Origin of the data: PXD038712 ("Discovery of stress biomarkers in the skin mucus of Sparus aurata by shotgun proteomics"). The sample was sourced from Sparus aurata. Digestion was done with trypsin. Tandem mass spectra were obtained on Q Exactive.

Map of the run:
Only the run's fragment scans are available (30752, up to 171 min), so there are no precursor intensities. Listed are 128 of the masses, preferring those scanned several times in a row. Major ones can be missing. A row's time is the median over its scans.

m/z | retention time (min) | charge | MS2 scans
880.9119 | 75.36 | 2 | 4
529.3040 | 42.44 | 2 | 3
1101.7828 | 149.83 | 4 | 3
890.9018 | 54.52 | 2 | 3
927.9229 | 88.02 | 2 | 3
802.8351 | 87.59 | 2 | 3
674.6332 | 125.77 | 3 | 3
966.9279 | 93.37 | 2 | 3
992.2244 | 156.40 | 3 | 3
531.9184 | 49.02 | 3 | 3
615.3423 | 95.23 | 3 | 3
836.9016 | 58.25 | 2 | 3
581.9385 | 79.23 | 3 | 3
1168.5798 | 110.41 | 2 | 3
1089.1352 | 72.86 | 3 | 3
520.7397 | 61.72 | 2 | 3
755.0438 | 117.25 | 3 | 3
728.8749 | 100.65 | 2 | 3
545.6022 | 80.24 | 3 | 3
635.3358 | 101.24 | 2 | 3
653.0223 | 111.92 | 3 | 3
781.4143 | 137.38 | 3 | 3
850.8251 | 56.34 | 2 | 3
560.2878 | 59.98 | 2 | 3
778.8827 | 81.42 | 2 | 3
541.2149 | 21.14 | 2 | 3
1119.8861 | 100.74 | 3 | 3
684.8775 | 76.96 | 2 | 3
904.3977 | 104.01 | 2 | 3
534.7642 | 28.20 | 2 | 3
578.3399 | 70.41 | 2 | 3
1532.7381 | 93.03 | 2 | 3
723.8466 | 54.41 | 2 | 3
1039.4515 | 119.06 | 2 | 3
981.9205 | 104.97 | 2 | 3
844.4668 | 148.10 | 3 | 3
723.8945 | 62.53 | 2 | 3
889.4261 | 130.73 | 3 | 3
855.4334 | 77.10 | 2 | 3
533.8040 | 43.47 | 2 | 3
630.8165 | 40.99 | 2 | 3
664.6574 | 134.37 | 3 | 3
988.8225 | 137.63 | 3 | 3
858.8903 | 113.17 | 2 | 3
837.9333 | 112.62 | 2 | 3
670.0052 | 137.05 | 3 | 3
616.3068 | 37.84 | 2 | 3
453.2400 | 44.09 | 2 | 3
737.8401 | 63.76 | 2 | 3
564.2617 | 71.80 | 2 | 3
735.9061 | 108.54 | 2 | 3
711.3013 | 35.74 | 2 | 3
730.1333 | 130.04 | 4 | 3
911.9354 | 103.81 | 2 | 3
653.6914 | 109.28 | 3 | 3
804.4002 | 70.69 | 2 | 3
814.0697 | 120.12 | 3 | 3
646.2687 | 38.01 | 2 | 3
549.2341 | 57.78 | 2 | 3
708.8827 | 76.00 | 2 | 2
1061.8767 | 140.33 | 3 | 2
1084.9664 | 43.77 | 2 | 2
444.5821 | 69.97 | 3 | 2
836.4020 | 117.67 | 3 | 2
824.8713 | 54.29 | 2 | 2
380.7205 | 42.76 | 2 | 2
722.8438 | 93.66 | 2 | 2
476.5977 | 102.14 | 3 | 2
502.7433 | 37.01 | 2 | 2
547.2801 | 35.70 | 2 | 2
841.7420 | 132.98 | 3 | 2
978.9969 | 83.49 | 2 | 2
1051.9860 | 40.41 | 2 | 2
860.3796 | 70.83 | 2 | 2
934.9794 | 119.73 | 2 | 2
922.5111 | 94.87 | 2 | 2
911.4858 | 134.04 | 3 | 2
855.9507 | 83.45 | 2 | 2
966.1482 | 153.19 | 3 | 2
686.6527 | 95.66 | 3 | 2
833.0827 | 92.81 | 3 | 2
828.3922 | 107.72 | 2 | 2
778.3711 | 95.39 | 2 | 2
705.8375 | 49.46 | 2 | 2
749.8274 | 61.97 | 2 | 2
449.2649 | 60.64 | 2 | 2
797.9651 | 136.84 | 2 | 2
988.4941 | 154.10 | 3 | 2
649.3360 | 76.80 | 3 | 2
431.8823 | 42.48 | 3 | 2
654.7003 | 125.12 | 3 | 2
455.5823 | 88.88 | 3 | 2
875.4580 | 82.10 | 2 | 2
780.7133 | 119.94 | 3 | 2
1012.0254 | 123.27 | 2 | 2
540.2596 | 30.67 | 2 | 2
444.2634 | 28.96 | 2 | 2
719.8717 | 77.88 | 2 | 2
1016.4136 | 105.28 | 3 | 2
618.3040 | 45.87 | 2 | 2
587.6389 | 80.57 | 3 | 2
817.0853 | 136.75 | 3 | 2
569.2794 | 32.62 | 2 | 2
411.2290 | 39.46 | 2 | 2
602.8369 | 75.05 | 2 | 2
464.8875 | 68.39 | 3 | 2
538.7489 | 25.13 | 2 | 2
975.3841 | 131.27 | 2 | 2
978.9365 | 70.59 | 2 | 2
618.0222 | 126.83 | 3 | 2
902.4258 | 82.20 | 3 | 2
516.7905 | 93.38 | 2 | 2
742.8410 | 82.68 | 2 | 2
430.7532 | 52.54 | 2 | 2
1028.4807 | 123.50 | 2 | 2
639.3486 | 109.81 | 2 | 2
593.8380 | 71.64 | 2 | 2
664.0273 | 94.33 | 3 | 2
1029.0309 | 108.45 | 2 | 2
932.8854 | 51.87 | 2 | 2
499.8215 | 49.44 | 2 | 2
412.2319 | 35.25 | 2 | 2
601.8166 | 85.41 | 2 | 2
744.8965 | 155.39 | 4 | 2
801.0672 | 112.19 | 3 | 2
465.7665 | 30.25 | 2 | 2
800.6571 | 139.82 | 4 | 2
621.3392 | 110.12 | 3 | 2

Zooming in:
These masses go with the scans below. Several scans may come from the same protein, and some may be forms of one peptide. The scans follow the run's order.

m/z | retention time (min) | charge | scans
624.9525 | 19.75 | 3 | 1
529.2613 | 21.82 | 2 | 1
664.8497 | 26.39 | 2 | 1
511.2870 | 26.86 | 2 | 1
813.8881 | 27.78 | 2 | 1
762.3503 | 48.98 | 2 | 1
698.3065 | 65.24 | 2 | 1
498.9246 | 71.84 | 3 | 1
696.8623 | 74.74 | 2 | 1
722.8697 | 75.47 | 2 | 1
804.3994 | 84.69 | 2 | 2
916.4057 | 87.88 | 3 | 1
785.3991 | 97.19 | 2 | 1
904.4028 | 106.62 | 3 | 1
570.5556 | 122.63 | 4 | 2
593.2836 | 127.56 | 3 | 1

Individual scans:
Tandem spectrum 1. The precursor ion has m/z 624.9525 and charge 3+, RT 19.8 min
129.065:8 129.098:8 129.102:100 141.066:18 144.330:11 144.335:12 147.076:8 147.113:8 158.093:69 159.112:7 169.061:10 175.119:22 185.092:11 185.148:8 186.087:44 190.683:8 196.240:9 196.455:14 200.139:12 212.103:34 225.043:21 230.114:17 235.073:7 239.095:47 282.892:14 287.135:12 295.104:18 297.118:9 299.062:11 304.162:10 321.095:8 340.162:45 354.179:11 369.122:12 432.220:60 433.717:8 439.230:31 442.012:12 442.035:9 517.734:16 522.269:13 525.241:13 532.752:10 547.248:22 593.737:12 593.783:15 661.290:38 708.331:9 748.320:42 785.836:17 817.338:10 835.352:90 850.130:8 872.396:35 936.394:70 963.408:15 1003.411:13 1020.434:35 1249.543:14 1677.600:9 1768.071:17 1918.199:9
Candidate: NAPNQVTQGQSSNDGAER (prob. 99%)
Identified fragments: y8 at 835.352 | a2 at 158.093 | y4 at 432.220 | internal PNQ at 340.162 | b2 at 186.087 | y7 at 748.320 | y6 at 661.290 | y10 at 1020.434 | internal PN at 212.103 | internal PNQV at 439.230 | y1 at 175.119 | y5 at 547.248 | internal TQ at 230.114 | y9 at 963.408 | y12 at 1249.543 | b5 at 525.241 | y10-NH3 at 1003.411 | y2-NH3 at 287.135 | y2 at 304.162 | b2-NH3 at 169.061 | y8-H2O at 817.338 | b7-NH3 at 708.331 | internal GA at 129.065

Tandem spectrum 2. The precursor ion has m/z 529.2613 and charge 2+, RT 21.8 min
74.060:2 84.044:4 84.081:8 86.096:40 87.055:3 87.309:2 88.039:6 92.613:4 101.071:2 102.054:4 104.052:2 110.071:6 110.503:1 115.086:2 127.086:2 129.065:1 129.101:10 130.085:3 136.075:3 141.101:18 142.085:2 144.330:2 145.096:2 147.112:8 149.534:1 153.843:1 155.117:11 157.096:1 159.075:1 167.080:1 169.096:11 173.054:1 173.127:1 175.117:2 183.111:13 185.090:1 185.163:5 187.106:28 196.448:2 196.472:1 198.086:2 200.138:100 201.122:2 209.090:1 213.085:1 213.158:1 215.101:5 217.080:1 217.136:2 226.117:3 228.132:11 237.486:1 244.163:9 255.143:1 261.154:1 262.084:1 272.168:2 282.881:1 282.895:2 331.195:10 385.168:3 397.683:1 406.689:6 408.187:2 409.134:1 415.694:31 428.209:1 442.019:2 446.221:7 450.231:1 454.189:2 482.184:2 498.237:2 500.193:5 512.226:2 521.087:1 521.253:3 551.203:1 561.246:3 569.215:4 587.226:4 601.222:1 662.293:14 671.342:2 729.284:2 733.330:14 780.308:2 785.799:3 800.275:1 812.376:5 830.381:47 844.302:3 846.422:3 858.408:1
Candidate: NIPATDDSPK (prob. 99%)
Identified fragments: a2 at 200.138 | y8 at 830.381 | imm(L/I) at 86.096 | y8++ at 415.694 | internal PA-CO at 141.101 | y6 at 662.293 | y7 at 733.330 | internal PA at 169.096 | b2 at 228.132 | y1-H2O at 129.101 | y3 at 331.195 | y2 at 244.163 | y1 at 147.112 | imm(K-NH3) at 84.081 | y4 at 446.221 | y8-H2O++ at 406.689 | imm(D) at 88.039 | y8-H2O at 812.376 | internal PATDD at 500.193 | internal PATDDS at 587.226 | internal PATD at 385.168 | y5 at 561.246 | a1 at 87.055 | y1-NH3 at 130.085 | imm(T) at 74.060 | y4-H2O at 428.209 | internal SP-CO at 157.096 | internal TD at 217.080 | internal SP at 185.090 | internal SP-H2O at 167.080

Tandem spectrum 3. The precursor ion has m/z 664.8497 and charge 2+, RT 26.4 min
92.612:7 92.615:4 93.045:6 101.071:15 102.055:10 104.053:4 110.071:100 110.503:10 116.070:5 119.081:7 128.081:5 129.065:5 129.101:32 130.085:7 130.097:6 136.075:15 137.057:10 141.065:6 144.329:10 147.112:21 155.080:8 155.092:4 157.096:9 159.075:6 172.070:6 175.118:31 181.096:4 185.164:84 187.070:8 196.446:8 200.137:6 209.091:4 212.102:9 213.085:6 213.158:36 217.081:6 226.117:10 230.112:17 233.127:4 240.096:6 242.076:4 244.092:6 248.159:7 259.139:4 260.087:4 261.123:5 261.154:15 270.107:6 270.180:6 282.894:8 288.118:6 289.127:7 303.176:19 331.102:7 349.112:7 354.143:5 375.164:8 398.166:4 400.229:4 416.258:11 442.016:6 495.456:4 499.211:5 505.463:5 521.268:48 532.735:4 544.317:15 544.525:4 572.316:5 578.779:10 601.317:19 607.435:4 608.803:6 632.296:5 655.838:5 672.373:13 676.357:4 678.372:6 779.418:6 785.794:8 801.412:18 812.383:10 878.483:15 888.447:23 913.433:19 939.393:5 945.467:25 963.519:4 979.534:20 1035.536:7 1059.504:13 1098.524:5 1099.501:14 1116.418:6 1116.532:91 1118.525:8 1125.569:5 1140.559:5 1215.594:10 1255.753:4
Candidate: IVGNGSEQQLQR (prob. 99%)
Identified fragments: y10 at 1116.532 | a2 at 185.164 | b2 at 213.158 | y1 at 175.118 | y8 at 945.467 | y7 at 888.447 | b9 at 913.433 | y2 at 303.176 | y6 at 801.412 | imm(Q) at 101.071 | y4 at 544.317 | y10-NH3 at 1099.501 | y9 at 1059.504 | y5 at 672.373 | y3 at 416.258 | y11 at 1215.594 | imm(E) at 102.055 | b3 at 270.180 | precursor-H2O++ at 655.838 | y10-H2O at 1098.524

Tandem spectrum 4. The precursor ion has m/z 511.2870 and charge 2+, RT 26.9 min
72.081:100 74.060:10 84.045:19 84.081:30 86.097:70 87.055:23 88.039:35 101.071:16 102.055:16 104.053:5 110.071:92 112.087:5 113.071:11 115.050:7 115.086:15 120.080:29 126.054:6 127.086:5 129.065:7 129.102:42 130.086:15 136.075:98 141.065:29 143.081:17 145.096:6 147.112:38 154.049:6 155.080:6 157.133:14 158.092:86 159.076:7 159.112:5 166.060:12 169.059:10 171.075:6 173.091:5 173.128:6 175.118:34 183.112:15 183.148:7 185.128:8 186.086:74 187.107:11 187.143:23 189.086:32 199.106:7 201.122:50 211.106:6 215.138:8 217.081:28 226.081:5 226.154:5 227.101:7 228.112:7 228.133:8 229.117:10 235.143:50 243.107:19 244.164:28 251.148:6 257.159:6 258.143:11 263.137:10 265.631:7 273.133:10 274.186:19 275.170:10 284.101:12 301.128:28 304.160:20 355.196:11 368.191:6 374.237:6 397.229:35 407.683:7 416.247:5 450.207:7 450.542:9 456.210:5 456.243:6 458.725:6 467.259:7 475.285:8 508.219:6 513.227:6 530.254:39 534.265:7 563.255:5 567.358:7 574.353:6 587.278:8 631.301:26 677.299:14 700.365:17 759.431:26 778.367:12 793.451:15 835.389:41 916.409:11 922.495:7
Candidate: VYGQVTVQK (prob. 99%)
Identified fragments: imm(V) at 72.081 | imm(Y) at 136.075 | a2 at 235.143 | y1-H2O at 129.102 | b5-NH3 at 530.254 | y1 at 147.112 | imm(K-NH3) at 84.081 | b6-NH3 at 631.301 | y7 at 759.431 | imm(Q-NH3) at 84.045 | imm(Q) at 101.071 | y1-NH3 at 130.086 | y2-NH3 at 258.143 | imm(T) at 74.060 | b2 at 263.137 | y2 at 275.170 | y4 at 475.285 | y8 at 922.495 | y5 at 574.353 | y3 at 374.237 | y2-H2O at 257.159

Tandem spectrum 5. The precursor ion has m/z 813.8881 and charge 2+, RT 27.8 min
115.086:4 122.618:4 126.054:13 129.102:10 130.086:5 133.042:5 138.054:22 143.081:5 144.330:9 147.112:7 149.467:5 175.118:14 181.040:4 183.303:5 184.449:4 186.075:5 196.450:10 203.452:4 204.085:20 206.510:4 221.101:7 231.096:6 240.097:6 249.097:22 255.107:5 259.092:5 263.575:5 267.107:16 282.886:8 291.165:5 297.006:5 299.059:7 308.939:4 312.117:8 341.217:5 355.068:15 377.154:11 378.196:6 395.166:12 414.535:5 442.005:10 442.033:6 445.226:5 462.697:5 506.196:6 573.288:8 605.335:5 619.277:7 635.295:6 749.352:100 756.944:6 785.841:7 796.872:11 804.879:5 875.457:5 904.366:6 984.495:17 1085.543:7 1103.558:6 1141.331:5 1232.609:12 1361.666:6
Candidate: EHQELQNLQESGSK (prob. 99%)
Identified fragments: b2-H2O at 249.097 | b2 at 267.107 | b3 at 395.166 | y11 at 1232.609 | b3-H2O at 377.154 | y1-H2O at 129.102 | y1 at 147.112 | y10-H2O at 1085.543 | b5-H2O at 619.277 | y4 at 378.196 | y10 at 1103.558 | y6 at 635.295 | b4-H2O at 506.196 | y1-NH3 at 130.086 | precursor-H2O++ at 804.879 | y3 at 291.165

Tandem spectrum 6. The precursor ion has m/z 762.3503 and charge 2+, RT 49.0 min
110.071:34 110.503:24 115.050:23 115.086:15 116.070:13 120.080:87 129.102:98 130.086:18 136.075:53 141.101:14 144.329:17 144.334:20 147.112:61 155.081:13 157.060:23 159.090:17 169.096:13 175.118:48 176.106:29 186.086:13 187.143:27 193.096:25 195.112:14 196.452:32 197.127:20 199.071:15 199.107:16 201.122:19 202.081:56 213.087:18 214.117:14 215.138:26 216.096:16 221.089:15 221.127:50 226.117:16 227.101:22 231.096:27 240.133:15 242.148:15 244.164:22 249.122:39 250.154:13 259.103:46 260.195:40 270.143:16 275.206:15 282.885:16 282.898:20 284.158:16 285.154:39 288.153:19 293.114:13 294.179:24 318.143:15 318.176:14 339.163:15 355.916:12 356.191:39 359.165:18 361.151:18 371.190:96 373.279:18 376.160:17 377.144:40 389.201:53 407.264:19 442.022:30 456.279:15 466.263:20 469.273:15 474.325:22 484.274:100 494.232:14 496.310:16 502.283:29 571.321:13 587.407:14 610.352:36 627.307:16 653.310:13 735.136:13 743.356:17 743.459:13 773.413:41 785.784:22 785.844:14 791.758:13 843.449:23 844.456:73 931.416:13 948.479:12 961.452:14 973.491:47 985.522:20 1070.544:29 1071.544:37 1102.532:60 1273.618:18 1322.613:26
Candidate: SNGYEEAYSTFKK (prob. 90%)
Identified fragments: y1-H2O at 129.102 | imm(F) at 120.080 | y7 at 844.456 | y1 at 147.112 | y9 at 1102.532 | b2 at 202.081 | imm(Y) at 136.075 | y8 at 973.491 | b3 at 259.103 | y6 at 773.413 | y5 at 610.352 | y11 at 1322.613 | y1-NH3 at 130.086 | y2 at 275.206

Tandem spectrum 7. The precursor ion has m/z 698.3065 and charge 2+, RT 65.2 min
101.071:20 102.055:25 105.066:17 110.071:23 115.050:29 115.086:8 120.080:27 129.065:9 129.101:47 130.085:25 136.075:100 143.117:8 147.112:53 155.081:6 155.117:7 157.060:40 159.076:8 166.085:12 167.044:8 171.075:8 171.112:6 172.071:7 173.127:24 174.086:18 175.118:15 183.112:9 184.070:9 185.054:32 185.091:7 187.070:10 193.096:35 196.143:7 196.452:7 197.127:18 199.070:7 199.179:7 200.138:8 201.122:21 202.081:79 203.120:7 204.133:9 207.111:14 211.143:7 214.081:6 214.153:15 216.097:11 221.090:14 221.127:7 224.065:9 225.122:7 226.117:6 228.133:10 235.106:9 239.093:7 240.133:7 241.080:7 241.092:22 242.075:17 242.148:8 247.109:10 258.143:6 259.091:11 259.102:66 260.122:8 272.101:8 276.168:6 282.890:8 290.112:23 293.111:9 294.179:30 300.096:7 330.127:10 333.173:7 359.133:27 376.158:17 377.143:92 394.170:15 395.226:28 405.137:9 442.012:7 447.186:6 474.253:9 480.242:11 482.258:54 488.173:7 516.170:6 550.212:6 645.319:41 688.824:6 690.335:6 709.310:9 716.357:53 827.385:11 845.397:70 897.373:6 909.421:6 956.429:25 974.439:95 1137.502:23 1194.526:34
Against scan 6, the neutral mass is about 128.09 Da lighter. The peaks in common include scan 6's b2, b3 and y1. Moved by the same mass: scan 6's y5 to 482.258 (y4 here), y6 to 645.319 (y5 here), y7 to 716.357 (y6 here), y8 to 845.397 (y7 here), y9 to 974.439 (y8 here).
Candidate: SNGYEEAYSTFK (prob. 99%)
Identified fragments: imm(Y) at 136.075 | y8 at 974.439 | b2 at 202.081 | y7 at 845.397 | b3 at 259.102 | y4 at 482.258 | y1 at 147.112 | y6 at 716.357 | y1-H2O at 129.101 | y5 at 645.319 | internal GY-CO at 193.096 | y10 at 1194.526 | b2-NH3 at 185.054 | y2 at 294.179 | y3 at 395.226 | imm(F) at 120.080 | imm(E) at 102.055 | y8-H2O at 956.429 | y1-NH3 at 130.085 | y9 at 1137.502 | b3-H2O at 241.092 | a2 at 174.086 | b3-NH3 at 242.075 | internal GY at 221.090 | internal AY-CO at 207.111 | y7-H2O at 827.385 | internal EE at 259.091 | internal EEA at 330.127 | internal YE at 293.111 | b4-NH3 at 405.137 | internal AY at 235.106 | b2-H2O at 184.070 | internal EE-H2O at 241.080 | internal NG at 172.071 | y2-H2O at 276.168
Probably co-isolated: QLENSLNDFGEK (2+), giving b2 at 242.148 | y3 at 333.173 | y4 at 480.242 | y6 at 709.310 | y8 at 909.421

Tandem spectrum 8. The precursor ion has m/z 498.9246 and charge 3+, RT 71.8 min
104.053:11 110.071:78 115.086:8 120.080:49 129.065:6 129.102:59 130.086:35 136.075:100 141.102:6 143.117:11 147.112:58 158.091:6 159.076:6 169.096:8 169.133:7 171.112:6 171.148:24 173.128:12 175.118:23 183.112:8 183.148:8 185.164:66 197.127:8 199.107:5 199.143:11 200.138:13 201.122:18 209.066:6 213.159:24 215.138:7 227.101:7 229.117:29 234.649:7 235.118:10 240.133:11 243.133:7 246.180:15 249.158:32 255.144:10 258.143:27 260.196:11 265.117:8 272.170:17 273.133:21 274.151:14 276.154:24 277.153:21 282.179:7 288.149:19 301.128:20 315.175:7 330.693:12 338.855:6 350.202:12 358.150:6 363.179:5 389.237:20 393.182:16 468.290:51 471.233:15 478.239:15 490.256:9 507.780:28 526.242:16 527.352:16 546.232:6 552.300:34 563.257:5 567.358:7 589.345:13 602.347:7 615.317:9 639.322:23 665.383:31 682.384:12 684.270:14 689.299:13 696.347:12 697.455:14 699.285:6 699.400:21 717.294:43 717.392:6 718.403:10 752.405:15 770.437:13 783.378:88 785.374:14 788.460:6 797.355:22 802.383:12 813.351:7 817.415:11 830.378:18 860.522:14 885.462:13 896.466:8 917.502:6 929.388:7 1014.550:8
Candidate: MREENGLIYIEK (prob. 99%)
Identified fragments: imm(Y) at 136.075 | y1-H2O at 129.102 | y1 at 147.112 | b6 at 717.294 | y1-NH3 at 130.086 | y4 at 552.300 | y5 at 665.383 | y2-H2O at 258.143 | y2 at 276.154 | y3 at 389.237 | b2 at 288.149 | b7 at 830.378 | a6 at 689.299 | a7 at 802.383 | imm(M) at 104.053 | b7-NH3 at 813.351 | b6-H2O at 699.285 | b4 at 546.232
Probably co-isolated: HYGIPAIVK (2+), giving y2 at 246.180 | b2 at 301.128 | b3 at 358.150 | b4 at 471.233 | y5 at 527.352 | b6 at 639.322 | y7 at 697.455 | b7 at 752.405 | y8 at 860.522

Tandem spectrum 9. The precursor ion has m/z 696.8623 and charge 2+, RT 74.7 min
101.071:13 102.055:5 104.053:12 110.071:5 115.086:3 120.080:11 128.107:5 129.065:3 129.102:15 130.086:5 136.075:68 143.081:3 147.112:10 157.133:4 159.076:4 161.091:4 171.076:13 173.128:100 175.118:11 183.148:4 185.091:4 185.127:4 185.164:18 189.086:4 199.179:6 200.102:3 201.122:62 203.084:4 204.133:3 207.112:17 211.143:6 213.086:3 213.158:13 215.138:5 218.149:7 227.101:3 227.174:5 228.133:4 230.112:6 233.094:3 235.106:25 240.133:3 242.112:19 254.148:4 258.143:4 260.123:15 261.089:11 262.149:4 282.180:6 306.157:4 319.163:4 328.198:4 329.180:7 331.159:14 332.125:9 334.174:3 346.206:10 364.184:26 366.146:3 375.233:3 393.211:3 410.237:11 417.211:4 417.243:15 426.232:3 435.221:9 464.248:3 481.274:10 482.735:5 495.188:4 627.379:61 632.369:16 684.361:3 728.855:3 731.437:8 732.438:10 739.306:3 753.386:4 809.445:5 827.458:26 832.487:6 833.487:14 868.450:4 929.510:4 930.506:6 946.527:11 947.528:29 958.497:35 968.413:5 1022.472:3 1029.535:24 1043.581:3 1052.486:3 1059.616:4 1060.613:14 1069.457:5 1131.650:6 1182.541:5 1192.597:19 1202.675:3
Candidate: TVYAMEAPLAQAK (prob. 99%)
Identified fragments: a2 at 173.128 | imm(Y) at 136.075 | b2 at 201.122 | y6 at 627.379 | y9 at 958.497 | b3 at 364.184 | y8 at 827.458 | internal YA at 235.106 | y10 at 1029.535 | y11 at 1192.597 | internal YA-CO at 207.112 | y1-H2O at 129.102 | y4 at 417.243 | imm(Q) at 101.071 | imm(M) at 104.053 | internal ME at 261.089 | internal PLAQ at 410.237 | internal PLAQA at 481.274 | y1 at 147.112 | y3 at 346.206 | b4 at 435.221 | internal AME at 332.125 | y2 at 218.149 | y3-NH3 at 329.180 | internal APL at 282.180 | internal PL at 211.143 | y1-NH3 at 130.086 | imm(E) at 102.055 | y8-H2O at 809.445 | b4-H2O at 417.211 | internal YAME at 495.188 | y3-H2O at 328.198 | internal PL-CO at 183.148 | internal LA-CO at 157.133 | internal LA at 185.127 | internal AM at 203.084 | internal YAM at 366.146 | internal VYA at 334.174 | internal ME-CO at 233.094 | internal AQ at 200.102
Probably co-isolated: TSAALNTVGTVISR (2+), giving y1 at 175.118 | b2 at 189.086 | b3 at 260.123 | y2 at 262.149 | b4 at 331.159 | y3 at 375.233 | y6 at 632.369 | y7 at 731.437 | y8 at 832.487 | y9 at 946.527 | y10 at 1059.616

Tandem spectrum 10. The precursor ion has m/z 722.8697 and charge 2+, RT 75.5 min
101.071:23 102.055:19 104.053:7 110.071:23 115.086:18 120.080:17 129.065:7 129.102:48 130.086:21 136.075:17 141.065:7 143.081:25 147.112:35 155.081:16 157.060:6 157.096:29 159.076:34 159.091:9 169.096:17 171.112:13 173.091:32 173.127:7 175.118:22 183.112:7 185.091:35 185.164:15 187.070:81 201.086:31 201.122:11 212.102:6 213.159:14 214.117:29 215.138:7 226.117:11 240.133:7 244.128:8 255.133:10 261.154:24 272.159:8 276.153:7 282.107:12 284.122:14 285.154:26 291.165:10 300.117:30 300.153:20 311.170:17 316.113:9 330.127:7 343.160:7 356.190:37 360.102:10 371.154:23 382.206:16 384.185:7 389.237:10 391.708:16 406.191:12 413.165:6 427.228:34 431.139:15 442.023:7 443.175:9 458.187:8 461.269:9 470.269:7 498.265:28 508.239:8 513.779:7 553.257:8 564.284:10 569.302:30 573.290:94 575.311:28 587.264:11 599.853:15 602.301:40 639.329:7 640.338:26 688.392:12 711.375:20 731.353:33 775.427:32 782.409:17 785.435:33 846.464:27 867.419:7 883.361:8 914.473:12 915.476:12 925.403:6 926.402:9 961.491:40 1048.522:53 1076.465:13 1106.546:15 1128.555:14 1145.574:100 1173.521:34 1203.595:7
Candidate: DALPSDASLNSLNK (prob. 99%)
Identified fragments: y11 at 1145.574 | y11++ at 573.290 | b2 at 187.070 | y10 at 1048.522 | y1-H2O at 129.102 | y9 at 961.491 | y1 at 147.112 | a2 at 159.076 | y7 at 775.427 | internal PSD at 300.117 | y5 at 575.311 | y8 at 846.464 | y2 at 261.154 | internal PSDA at 371.154 | y1-NH3 at 130.086 | b3 at 300.153 | y11-NH3 at 1128.555 | y6 at 688.392 | internal PSD-H2O at 282.107 | y11-H2O++ at 564.284 | y4 at 461.269 | internal PSDAS at 458.187 | a3 at 272.159 | y2-NH3 at 244.128
Probably co-isolated: AEDDVEPDAILEK (2+), giving b2 at 201.086 | y2 at 276.153 | b3 at 316.113 | y3 at 389.237 | b4 at 431.139 | y7 at 785.435 | y8 at 914.473

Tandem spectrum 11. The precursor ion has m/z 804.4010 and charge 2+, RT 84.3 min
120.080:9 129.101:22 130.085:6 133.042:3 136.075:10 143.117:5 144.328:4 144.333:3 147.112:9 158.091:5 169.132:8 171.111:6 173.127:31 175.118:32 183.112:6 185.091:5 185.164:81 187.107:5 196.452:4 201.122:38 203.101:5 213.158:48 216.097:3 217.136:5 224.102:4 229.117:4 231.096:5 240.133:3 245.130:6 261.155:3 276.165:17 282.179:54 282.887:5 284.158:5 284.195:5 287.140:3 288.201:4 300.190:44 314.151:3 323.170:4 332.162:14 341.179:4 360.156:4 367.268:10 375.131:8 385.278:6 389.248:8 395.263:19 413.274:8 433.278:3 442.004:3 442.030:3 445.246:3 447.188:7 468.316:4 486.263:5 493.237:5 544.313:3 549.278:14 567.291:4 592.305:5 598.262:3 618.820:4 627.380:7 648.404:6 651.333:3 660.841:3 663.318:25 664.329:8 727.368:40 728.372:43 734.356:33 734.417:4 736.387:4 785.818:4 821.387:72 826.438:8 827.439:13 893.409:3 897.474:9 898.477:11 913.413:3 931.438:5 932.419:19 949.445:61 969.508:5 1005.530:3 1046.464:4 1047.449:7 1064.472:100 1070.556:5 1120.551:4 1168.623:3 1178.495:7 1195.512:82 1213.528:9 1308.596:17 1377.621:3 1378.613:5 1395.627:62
Candidate: VTVLMDRVAEDM[Oxidation]GR (prob. 70%) / VTVMLDRVAEDM[Oxidation]GR (prob. 5%) / something else (prob. 25%)
The order of two neighbouring residues is in doubt.
Identified fragments (best match): y9 at 1064.472 | y10 at 1195.512 | internal VL-CO at 185.164 | y8 at 949.445 | b3-H2O at 282.179 | internal VL at 213.158 | b3 at 300.190 | b2 at 201.122 | y1 at 175.118 | a2 at 173.127 | y8-NH3 at 932.419 | b4-H2O at 395.263 | y11 at 1308.596 | b10-NH3++ at 549.278 | b8-NH3 at 897.474 | b4 at 413.274 | y9-NH3 at 1047.449 | y10-NH3 at 1178.495 | internal LM at 245.130 | a4 at 385.278 | internal VA at 171.111 | b2-H2O at 183.112 | internal VA-CO at 143.117 | internal LM-CO at 217.136 | y1-NH3 at 158.091 | y8-H2O at 931.438 | internal LMD at 360.156 | y9-H2O at 1046.464 | y10++ at 598.262 | b5 at 544.313 | internal TVLM at 445.246

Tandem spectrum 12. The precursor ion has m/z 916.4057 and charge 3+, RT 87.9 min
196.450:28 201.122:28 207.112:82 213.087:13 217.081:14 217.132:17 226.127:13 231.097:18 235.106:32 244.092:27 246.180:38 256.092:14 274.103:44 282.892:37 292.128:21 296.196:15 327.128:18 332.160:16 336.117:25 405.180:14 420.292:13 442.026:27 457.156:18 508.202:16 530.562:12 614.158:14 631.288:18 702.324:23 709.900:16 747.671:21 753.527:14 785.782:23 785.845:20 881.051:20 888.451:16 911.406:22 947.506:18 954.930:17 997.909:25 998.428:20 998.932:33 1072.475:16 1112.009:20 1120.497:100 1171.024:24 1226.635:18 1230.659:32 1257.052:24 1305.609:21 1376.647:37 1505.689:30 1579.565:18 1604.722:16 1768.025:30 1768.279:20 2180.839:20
Candidate: AYGDTPFSSGC[Carbamidomethyl]VEANEDSKLEEDVK (prob. 99%)
Identified fragments: y20++ at 1120.497 | a2 at 207.112 | internal GDT at 274.103 | y2 at 246.180 | y12 at 1376.647 | b2 at 235.106 | y13 at 1505.689 | internal YGD at 336.117 | y23++ at 1257.052 | y21++ at 1171.024 | y16++ at 911.406 | y11 at 1305.609 | b3 at 292.128 | y8 at 947.506 | y17++ at 954.930 | b5 at 508.202 | internal PFS at 332.160 | internal GDT-H2O at 256.092

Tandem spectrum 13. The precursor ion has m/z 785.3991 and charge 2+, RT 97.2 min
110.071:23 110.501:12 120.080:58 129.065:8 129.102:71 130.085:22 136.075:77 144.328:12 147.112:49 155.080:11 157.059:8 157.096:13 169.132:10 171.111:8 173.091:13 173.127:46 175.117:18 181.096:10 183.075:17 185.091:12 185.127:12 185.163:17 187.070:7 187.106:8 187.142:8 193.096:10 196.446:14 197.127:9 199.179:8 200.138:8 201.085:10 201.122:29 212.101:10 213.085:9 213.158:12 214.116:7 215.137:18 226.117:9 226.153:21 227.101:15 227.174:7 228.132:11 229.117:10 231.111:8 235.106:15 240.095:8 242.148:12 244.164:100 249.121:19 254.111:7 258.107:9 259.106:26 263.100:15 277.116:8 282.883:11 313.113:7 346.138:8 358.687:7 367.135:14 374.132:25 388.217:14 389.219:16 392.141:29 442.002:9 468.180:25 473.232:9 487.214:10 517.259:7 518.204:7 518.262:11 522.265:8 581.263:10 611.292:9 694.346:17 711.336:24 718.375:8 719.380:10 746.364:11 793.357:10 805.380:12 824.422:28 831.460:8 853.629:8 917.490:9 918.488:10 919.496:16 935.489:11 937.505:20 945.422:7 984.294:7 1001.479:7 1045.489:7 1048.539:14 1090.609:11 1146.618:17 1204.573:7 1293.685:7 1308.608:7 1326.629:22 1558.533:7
Candidate: EFDIQLLTHNDPK (prob. 99%)
Identified fragments: y2 at 244.164 | y1-H2O at 129.102 | imm(F) at 120.080 | y1 at 147.112 | b3 at 392.141 | y7 at 824.422 | b2-H2O at 259.106 | b3-H2O at 374.132 | internal THND at 468.180 | y6 at 711.336 | imm(H) at 110.071 | y1-NH3 at 130.085 | b11 at 1326.629 | y2-H2O at 226.153 | y8 at 937.505 | a2 at 249.121 | y8-H2O at 919.496 | internal HND at 367.135 | y9-NH3 at 1048.539 | b6 at 746.364 | b4-H2O at 487.214 | y4 at 473.232 | a6 at 718.375 | b2 at 277.116 | b11-H2O at 1308.608 | y11 at 1293.685

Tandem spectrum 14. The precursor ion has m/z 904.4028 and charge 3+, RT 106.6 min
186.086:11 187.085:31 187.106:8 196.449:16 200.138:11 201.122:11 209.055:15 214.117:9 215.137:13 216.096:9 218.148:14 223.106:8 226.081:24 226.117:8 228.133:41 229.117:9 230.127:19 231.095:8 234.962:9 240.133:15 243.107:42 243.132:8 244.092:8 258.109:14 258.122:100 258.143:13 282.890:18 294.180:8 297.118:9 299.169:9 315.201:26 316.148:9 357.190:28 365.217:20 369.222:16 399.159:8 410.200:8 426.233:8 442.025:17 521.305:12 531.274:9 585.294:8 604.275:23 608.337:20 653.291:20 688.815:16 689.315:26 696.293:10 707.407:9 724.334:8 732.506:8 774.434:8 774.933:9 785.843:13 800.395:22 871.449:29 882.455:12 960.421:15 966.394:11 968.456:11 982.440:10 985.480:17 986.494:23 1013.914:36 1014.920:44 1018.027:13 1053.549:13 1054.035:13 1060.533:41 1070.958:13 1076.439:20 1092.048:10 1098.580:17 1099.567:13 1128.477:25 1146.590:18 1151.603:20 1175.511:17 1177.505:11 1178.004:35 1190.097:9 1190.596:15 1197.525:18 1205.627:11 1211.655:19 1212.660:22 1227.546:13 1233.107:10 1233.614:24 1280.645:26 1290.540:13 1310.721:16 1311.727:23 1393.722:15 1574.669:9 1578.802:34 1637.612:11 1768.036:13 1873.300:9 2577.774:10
Candidate: AWVVDLPGHVC[Carbamidomethyl]GGC[Carbamidomethyl]GGQC[Carbamidomethyl]PVC[Carbamidomethyl]EPAK picked at isotope +1 (prob. 70%) / AWVVDLPGHVC[Carbamidomethyl]GGC[Carbamidomethyl]GGQ[Deamidated]C[Carbamidomethyl]PVC[Carbamidomethyl]EPAK (prob. 15%) / something else (prob. 15%)
A deamidated peptide is hard to tell from a heavier isotope of the unmodified one.
Identified fragments (best match): b2 at 258.122 | internal GGQ at 243.107 | y19++ at 1013.914 | y22++ isotope at 1178.004 | b3 at 357.190 | y3 at 315.201 | y10-NH3 at 1128.477 | y5 at 604.275 | y7 at 800.395 | a2 at 230.127 | y8 at 960.421 | y2 at 218.148 | y2-NH3 at 201.122 | y22++ at 1177.505 | y2-H2O at 200.138 | y4-H2O at 426.233

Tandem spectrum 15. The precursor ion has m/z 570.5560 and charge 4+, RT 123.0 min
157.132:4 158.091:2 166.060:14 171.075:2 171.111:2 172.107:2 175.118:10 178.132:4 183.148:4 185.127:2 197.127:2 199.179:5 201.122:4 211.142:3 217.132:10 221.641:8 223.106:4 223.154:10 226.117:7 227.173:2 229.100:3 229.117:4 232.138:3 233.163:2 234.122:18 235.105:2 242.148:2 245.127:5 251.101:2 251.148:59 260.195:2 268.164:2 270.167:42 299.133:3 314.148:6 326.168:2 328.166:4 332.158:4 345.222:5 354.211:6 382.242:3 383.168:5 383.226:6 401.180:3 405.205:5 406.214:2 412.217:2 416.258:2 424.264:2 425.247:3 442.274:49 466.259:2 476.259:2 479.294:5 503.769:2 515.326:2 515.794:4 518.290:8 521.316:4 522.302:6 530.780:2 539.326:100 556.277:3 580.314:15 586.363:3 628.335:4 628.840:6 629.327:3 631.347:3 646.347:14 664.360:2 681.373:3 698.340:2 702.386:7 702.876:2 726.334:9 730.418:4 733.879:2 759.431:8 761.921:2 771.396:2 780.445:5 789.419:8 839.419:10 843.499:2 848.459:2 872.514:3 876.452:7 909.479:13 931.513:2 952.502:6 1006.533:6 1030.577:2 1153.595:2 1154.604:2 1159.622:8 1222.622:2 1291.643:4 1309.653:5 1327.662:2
Candidate: LHPQKPMVVEPFSSYPPLGR (prob. 99%)
Identified fragments: y5 at 539.326 | b2 at 251.148 | y4 at 442.274 | y5++ at 270.167 | b10++ at 580.314 | a2 at 223.154 | y1 at 175.118 | internal PF-CO at 217.132 | b10 at 1159.622 | y4++ at 221.641 | y7 at 789.419 | y6 at 702.386 | internal PQ at 226.117 | y8 at 876.452 | b11++ at 628.840 | internal PQK at 354.211 | internal PFS-H2O at 314.148 | y5-NH3 at 522.302 | internal PF at 245.127 | y3 at 345.222 | internal PFS at 332.158 | b9++ at 515.794 | internal VE-CO at 201.122 | internal PL-CO at 183.148 | internal VE at 229.117 | internal SY-CO at 223.106 | internal PMV at 328.166 | internal PM at 229.100 | y4-NH3 at 425.247 | internal PQKPMV at 681.373 | y2 at 232.138 | internal PL at 211.142 | internal PMVVE at 556.277 | b9 at 1030.577 | internal LG at 171.111 | y1-NH3 at 158.091 | b8++ at 466.259 | b8 at 931.513 | b4 at 476.259 | internal SY at 251.101 | internal FS at 235.105 | internal VEP at 326.168 | internal PLG at 268.164 | y4-H2O at 424.264

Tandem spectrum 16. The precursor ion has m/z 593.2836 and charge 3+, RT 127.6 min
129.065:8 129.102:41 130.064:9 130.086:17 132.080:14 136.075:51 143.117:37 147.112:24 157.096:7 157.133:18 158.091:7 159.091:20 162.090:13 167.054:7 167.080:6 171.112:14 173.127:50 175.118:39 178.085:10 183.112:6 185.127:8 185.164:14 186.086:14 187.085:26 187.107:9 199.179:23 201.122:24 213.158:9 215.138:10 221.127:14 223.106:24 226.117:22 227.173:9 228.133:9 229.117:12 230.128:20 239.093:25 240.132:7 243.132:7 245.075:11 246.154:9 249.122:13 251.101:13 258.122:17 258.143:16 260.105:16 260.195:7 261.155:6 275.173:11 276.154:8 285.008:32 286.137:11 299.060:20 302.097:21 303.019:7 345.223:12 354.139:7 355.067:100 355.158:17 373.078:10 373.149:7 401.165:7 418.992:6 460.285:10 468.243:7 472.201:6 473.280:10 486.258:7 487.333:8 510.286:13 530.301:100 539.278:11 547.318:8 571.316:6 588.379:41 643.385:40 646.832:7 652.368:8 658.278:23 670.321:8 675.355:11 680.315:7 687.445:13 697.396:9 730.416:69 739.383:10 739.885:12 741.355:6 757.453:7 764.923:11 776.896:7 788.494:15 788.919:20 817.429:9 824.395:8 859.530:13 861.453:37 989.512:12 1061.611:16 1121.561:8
Candidate: AWDEGVMQMSLGQVAR (prob. 99%)
Identified fragments: y5 at 530.301 | y7 at 730.416 | y6 at 643.385 | y1 at 175.118 | y8 at 861.453 | b6 at 658.278 | internal DEG at 302.097 | imm(W) at 159.091 | a2 at 230.128 | b2 at 258.122 | internal SLG at 258.143 | y9 at 989.512 | y3 at 345.223 | internal EGV at 286.137 | y4 at 473.280 | y2 at 246.154 | y1-NH3 at 158.091 | b3 at 373.149 | y9-H2O++ at 486.258 | internal DEGV at 401.165 | internal SLG-H2O at 240.132

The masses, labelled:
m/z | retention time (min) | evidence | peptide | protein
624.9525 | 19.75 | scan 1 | NAPNQVTQGQSSNDGAER | Mucin-5AC-like (A0A671YMJ9)
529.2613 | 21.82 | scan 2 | NIPATDDSPK | AARS
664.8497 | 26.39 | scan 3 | IVGNGSEQQLQR | RABGAP1
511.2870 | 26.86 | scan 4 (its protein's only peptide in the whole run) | VYGQVTVQK | EPS8L2 (rests on one peptide)
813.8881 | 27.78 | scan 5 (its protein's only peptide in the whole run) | EHQELQNLQESGSK | Endoplasmic reticulum transmembrane protein (A0A671XUG3) (rests on one peptide)
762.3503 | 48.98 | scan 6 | SNGYEEAYSTFKK | pafah1b1
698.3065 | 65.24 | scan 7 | SNGYEEAYSTFK | pafah1b1
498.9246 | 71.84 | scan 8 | MREENGLIYIEK | Glutamine synthetase (A0A671YVC0)
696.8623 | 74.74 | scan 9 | TVYAMEAPLAQAK | AARS
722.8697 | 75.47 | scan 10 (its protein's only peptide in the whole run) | DALPSDASLNSLNK | PPP3CA (rests on one peptide)
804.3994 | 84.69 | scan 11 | VTVLMDRVAEDM[Oxidation]GR (uncertain) | -
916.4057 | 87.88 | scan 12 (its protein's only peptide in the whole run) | AYGDTPFSSGC[Carbamidomethyl]VEANEDSKLEEDVK | gyg1a (rests on one peptide)
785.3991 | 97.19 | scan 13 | EFDIQLLTHNDPK | gclm
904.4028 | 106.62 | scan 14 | AWVVDLPGHVC[Carbamidomethyl]GGC[Carbamidomethyl]GGQC[Carbamidomethyl]PVC[Carbamidomethyl]EPAK picked at isotope +1 (uncertain) | FCGBP
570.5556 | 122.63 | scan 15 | LHPQKPMVVEPFSSYPPLGR | Elongation factor 1-alpha (A0A671YVJ2)
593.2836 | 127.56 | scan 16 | AWDEGVMQMSLGQVAR | peptidylprolyl isomerase (A0A671TUY9)

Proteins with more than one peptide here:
- Scans 2 and 9: 2 peptides of Alanine--tRNA ligase (AARS, A0A671VHR4). These scans cover residues 485-494 and 673-685 of its 974 residues.
- Scans 6 and 7: 2 peptides of Lissencephaly-1 homolog (pafah1b1, A0A671X6F5). These scans cover residues 21-33 of its 410 residues.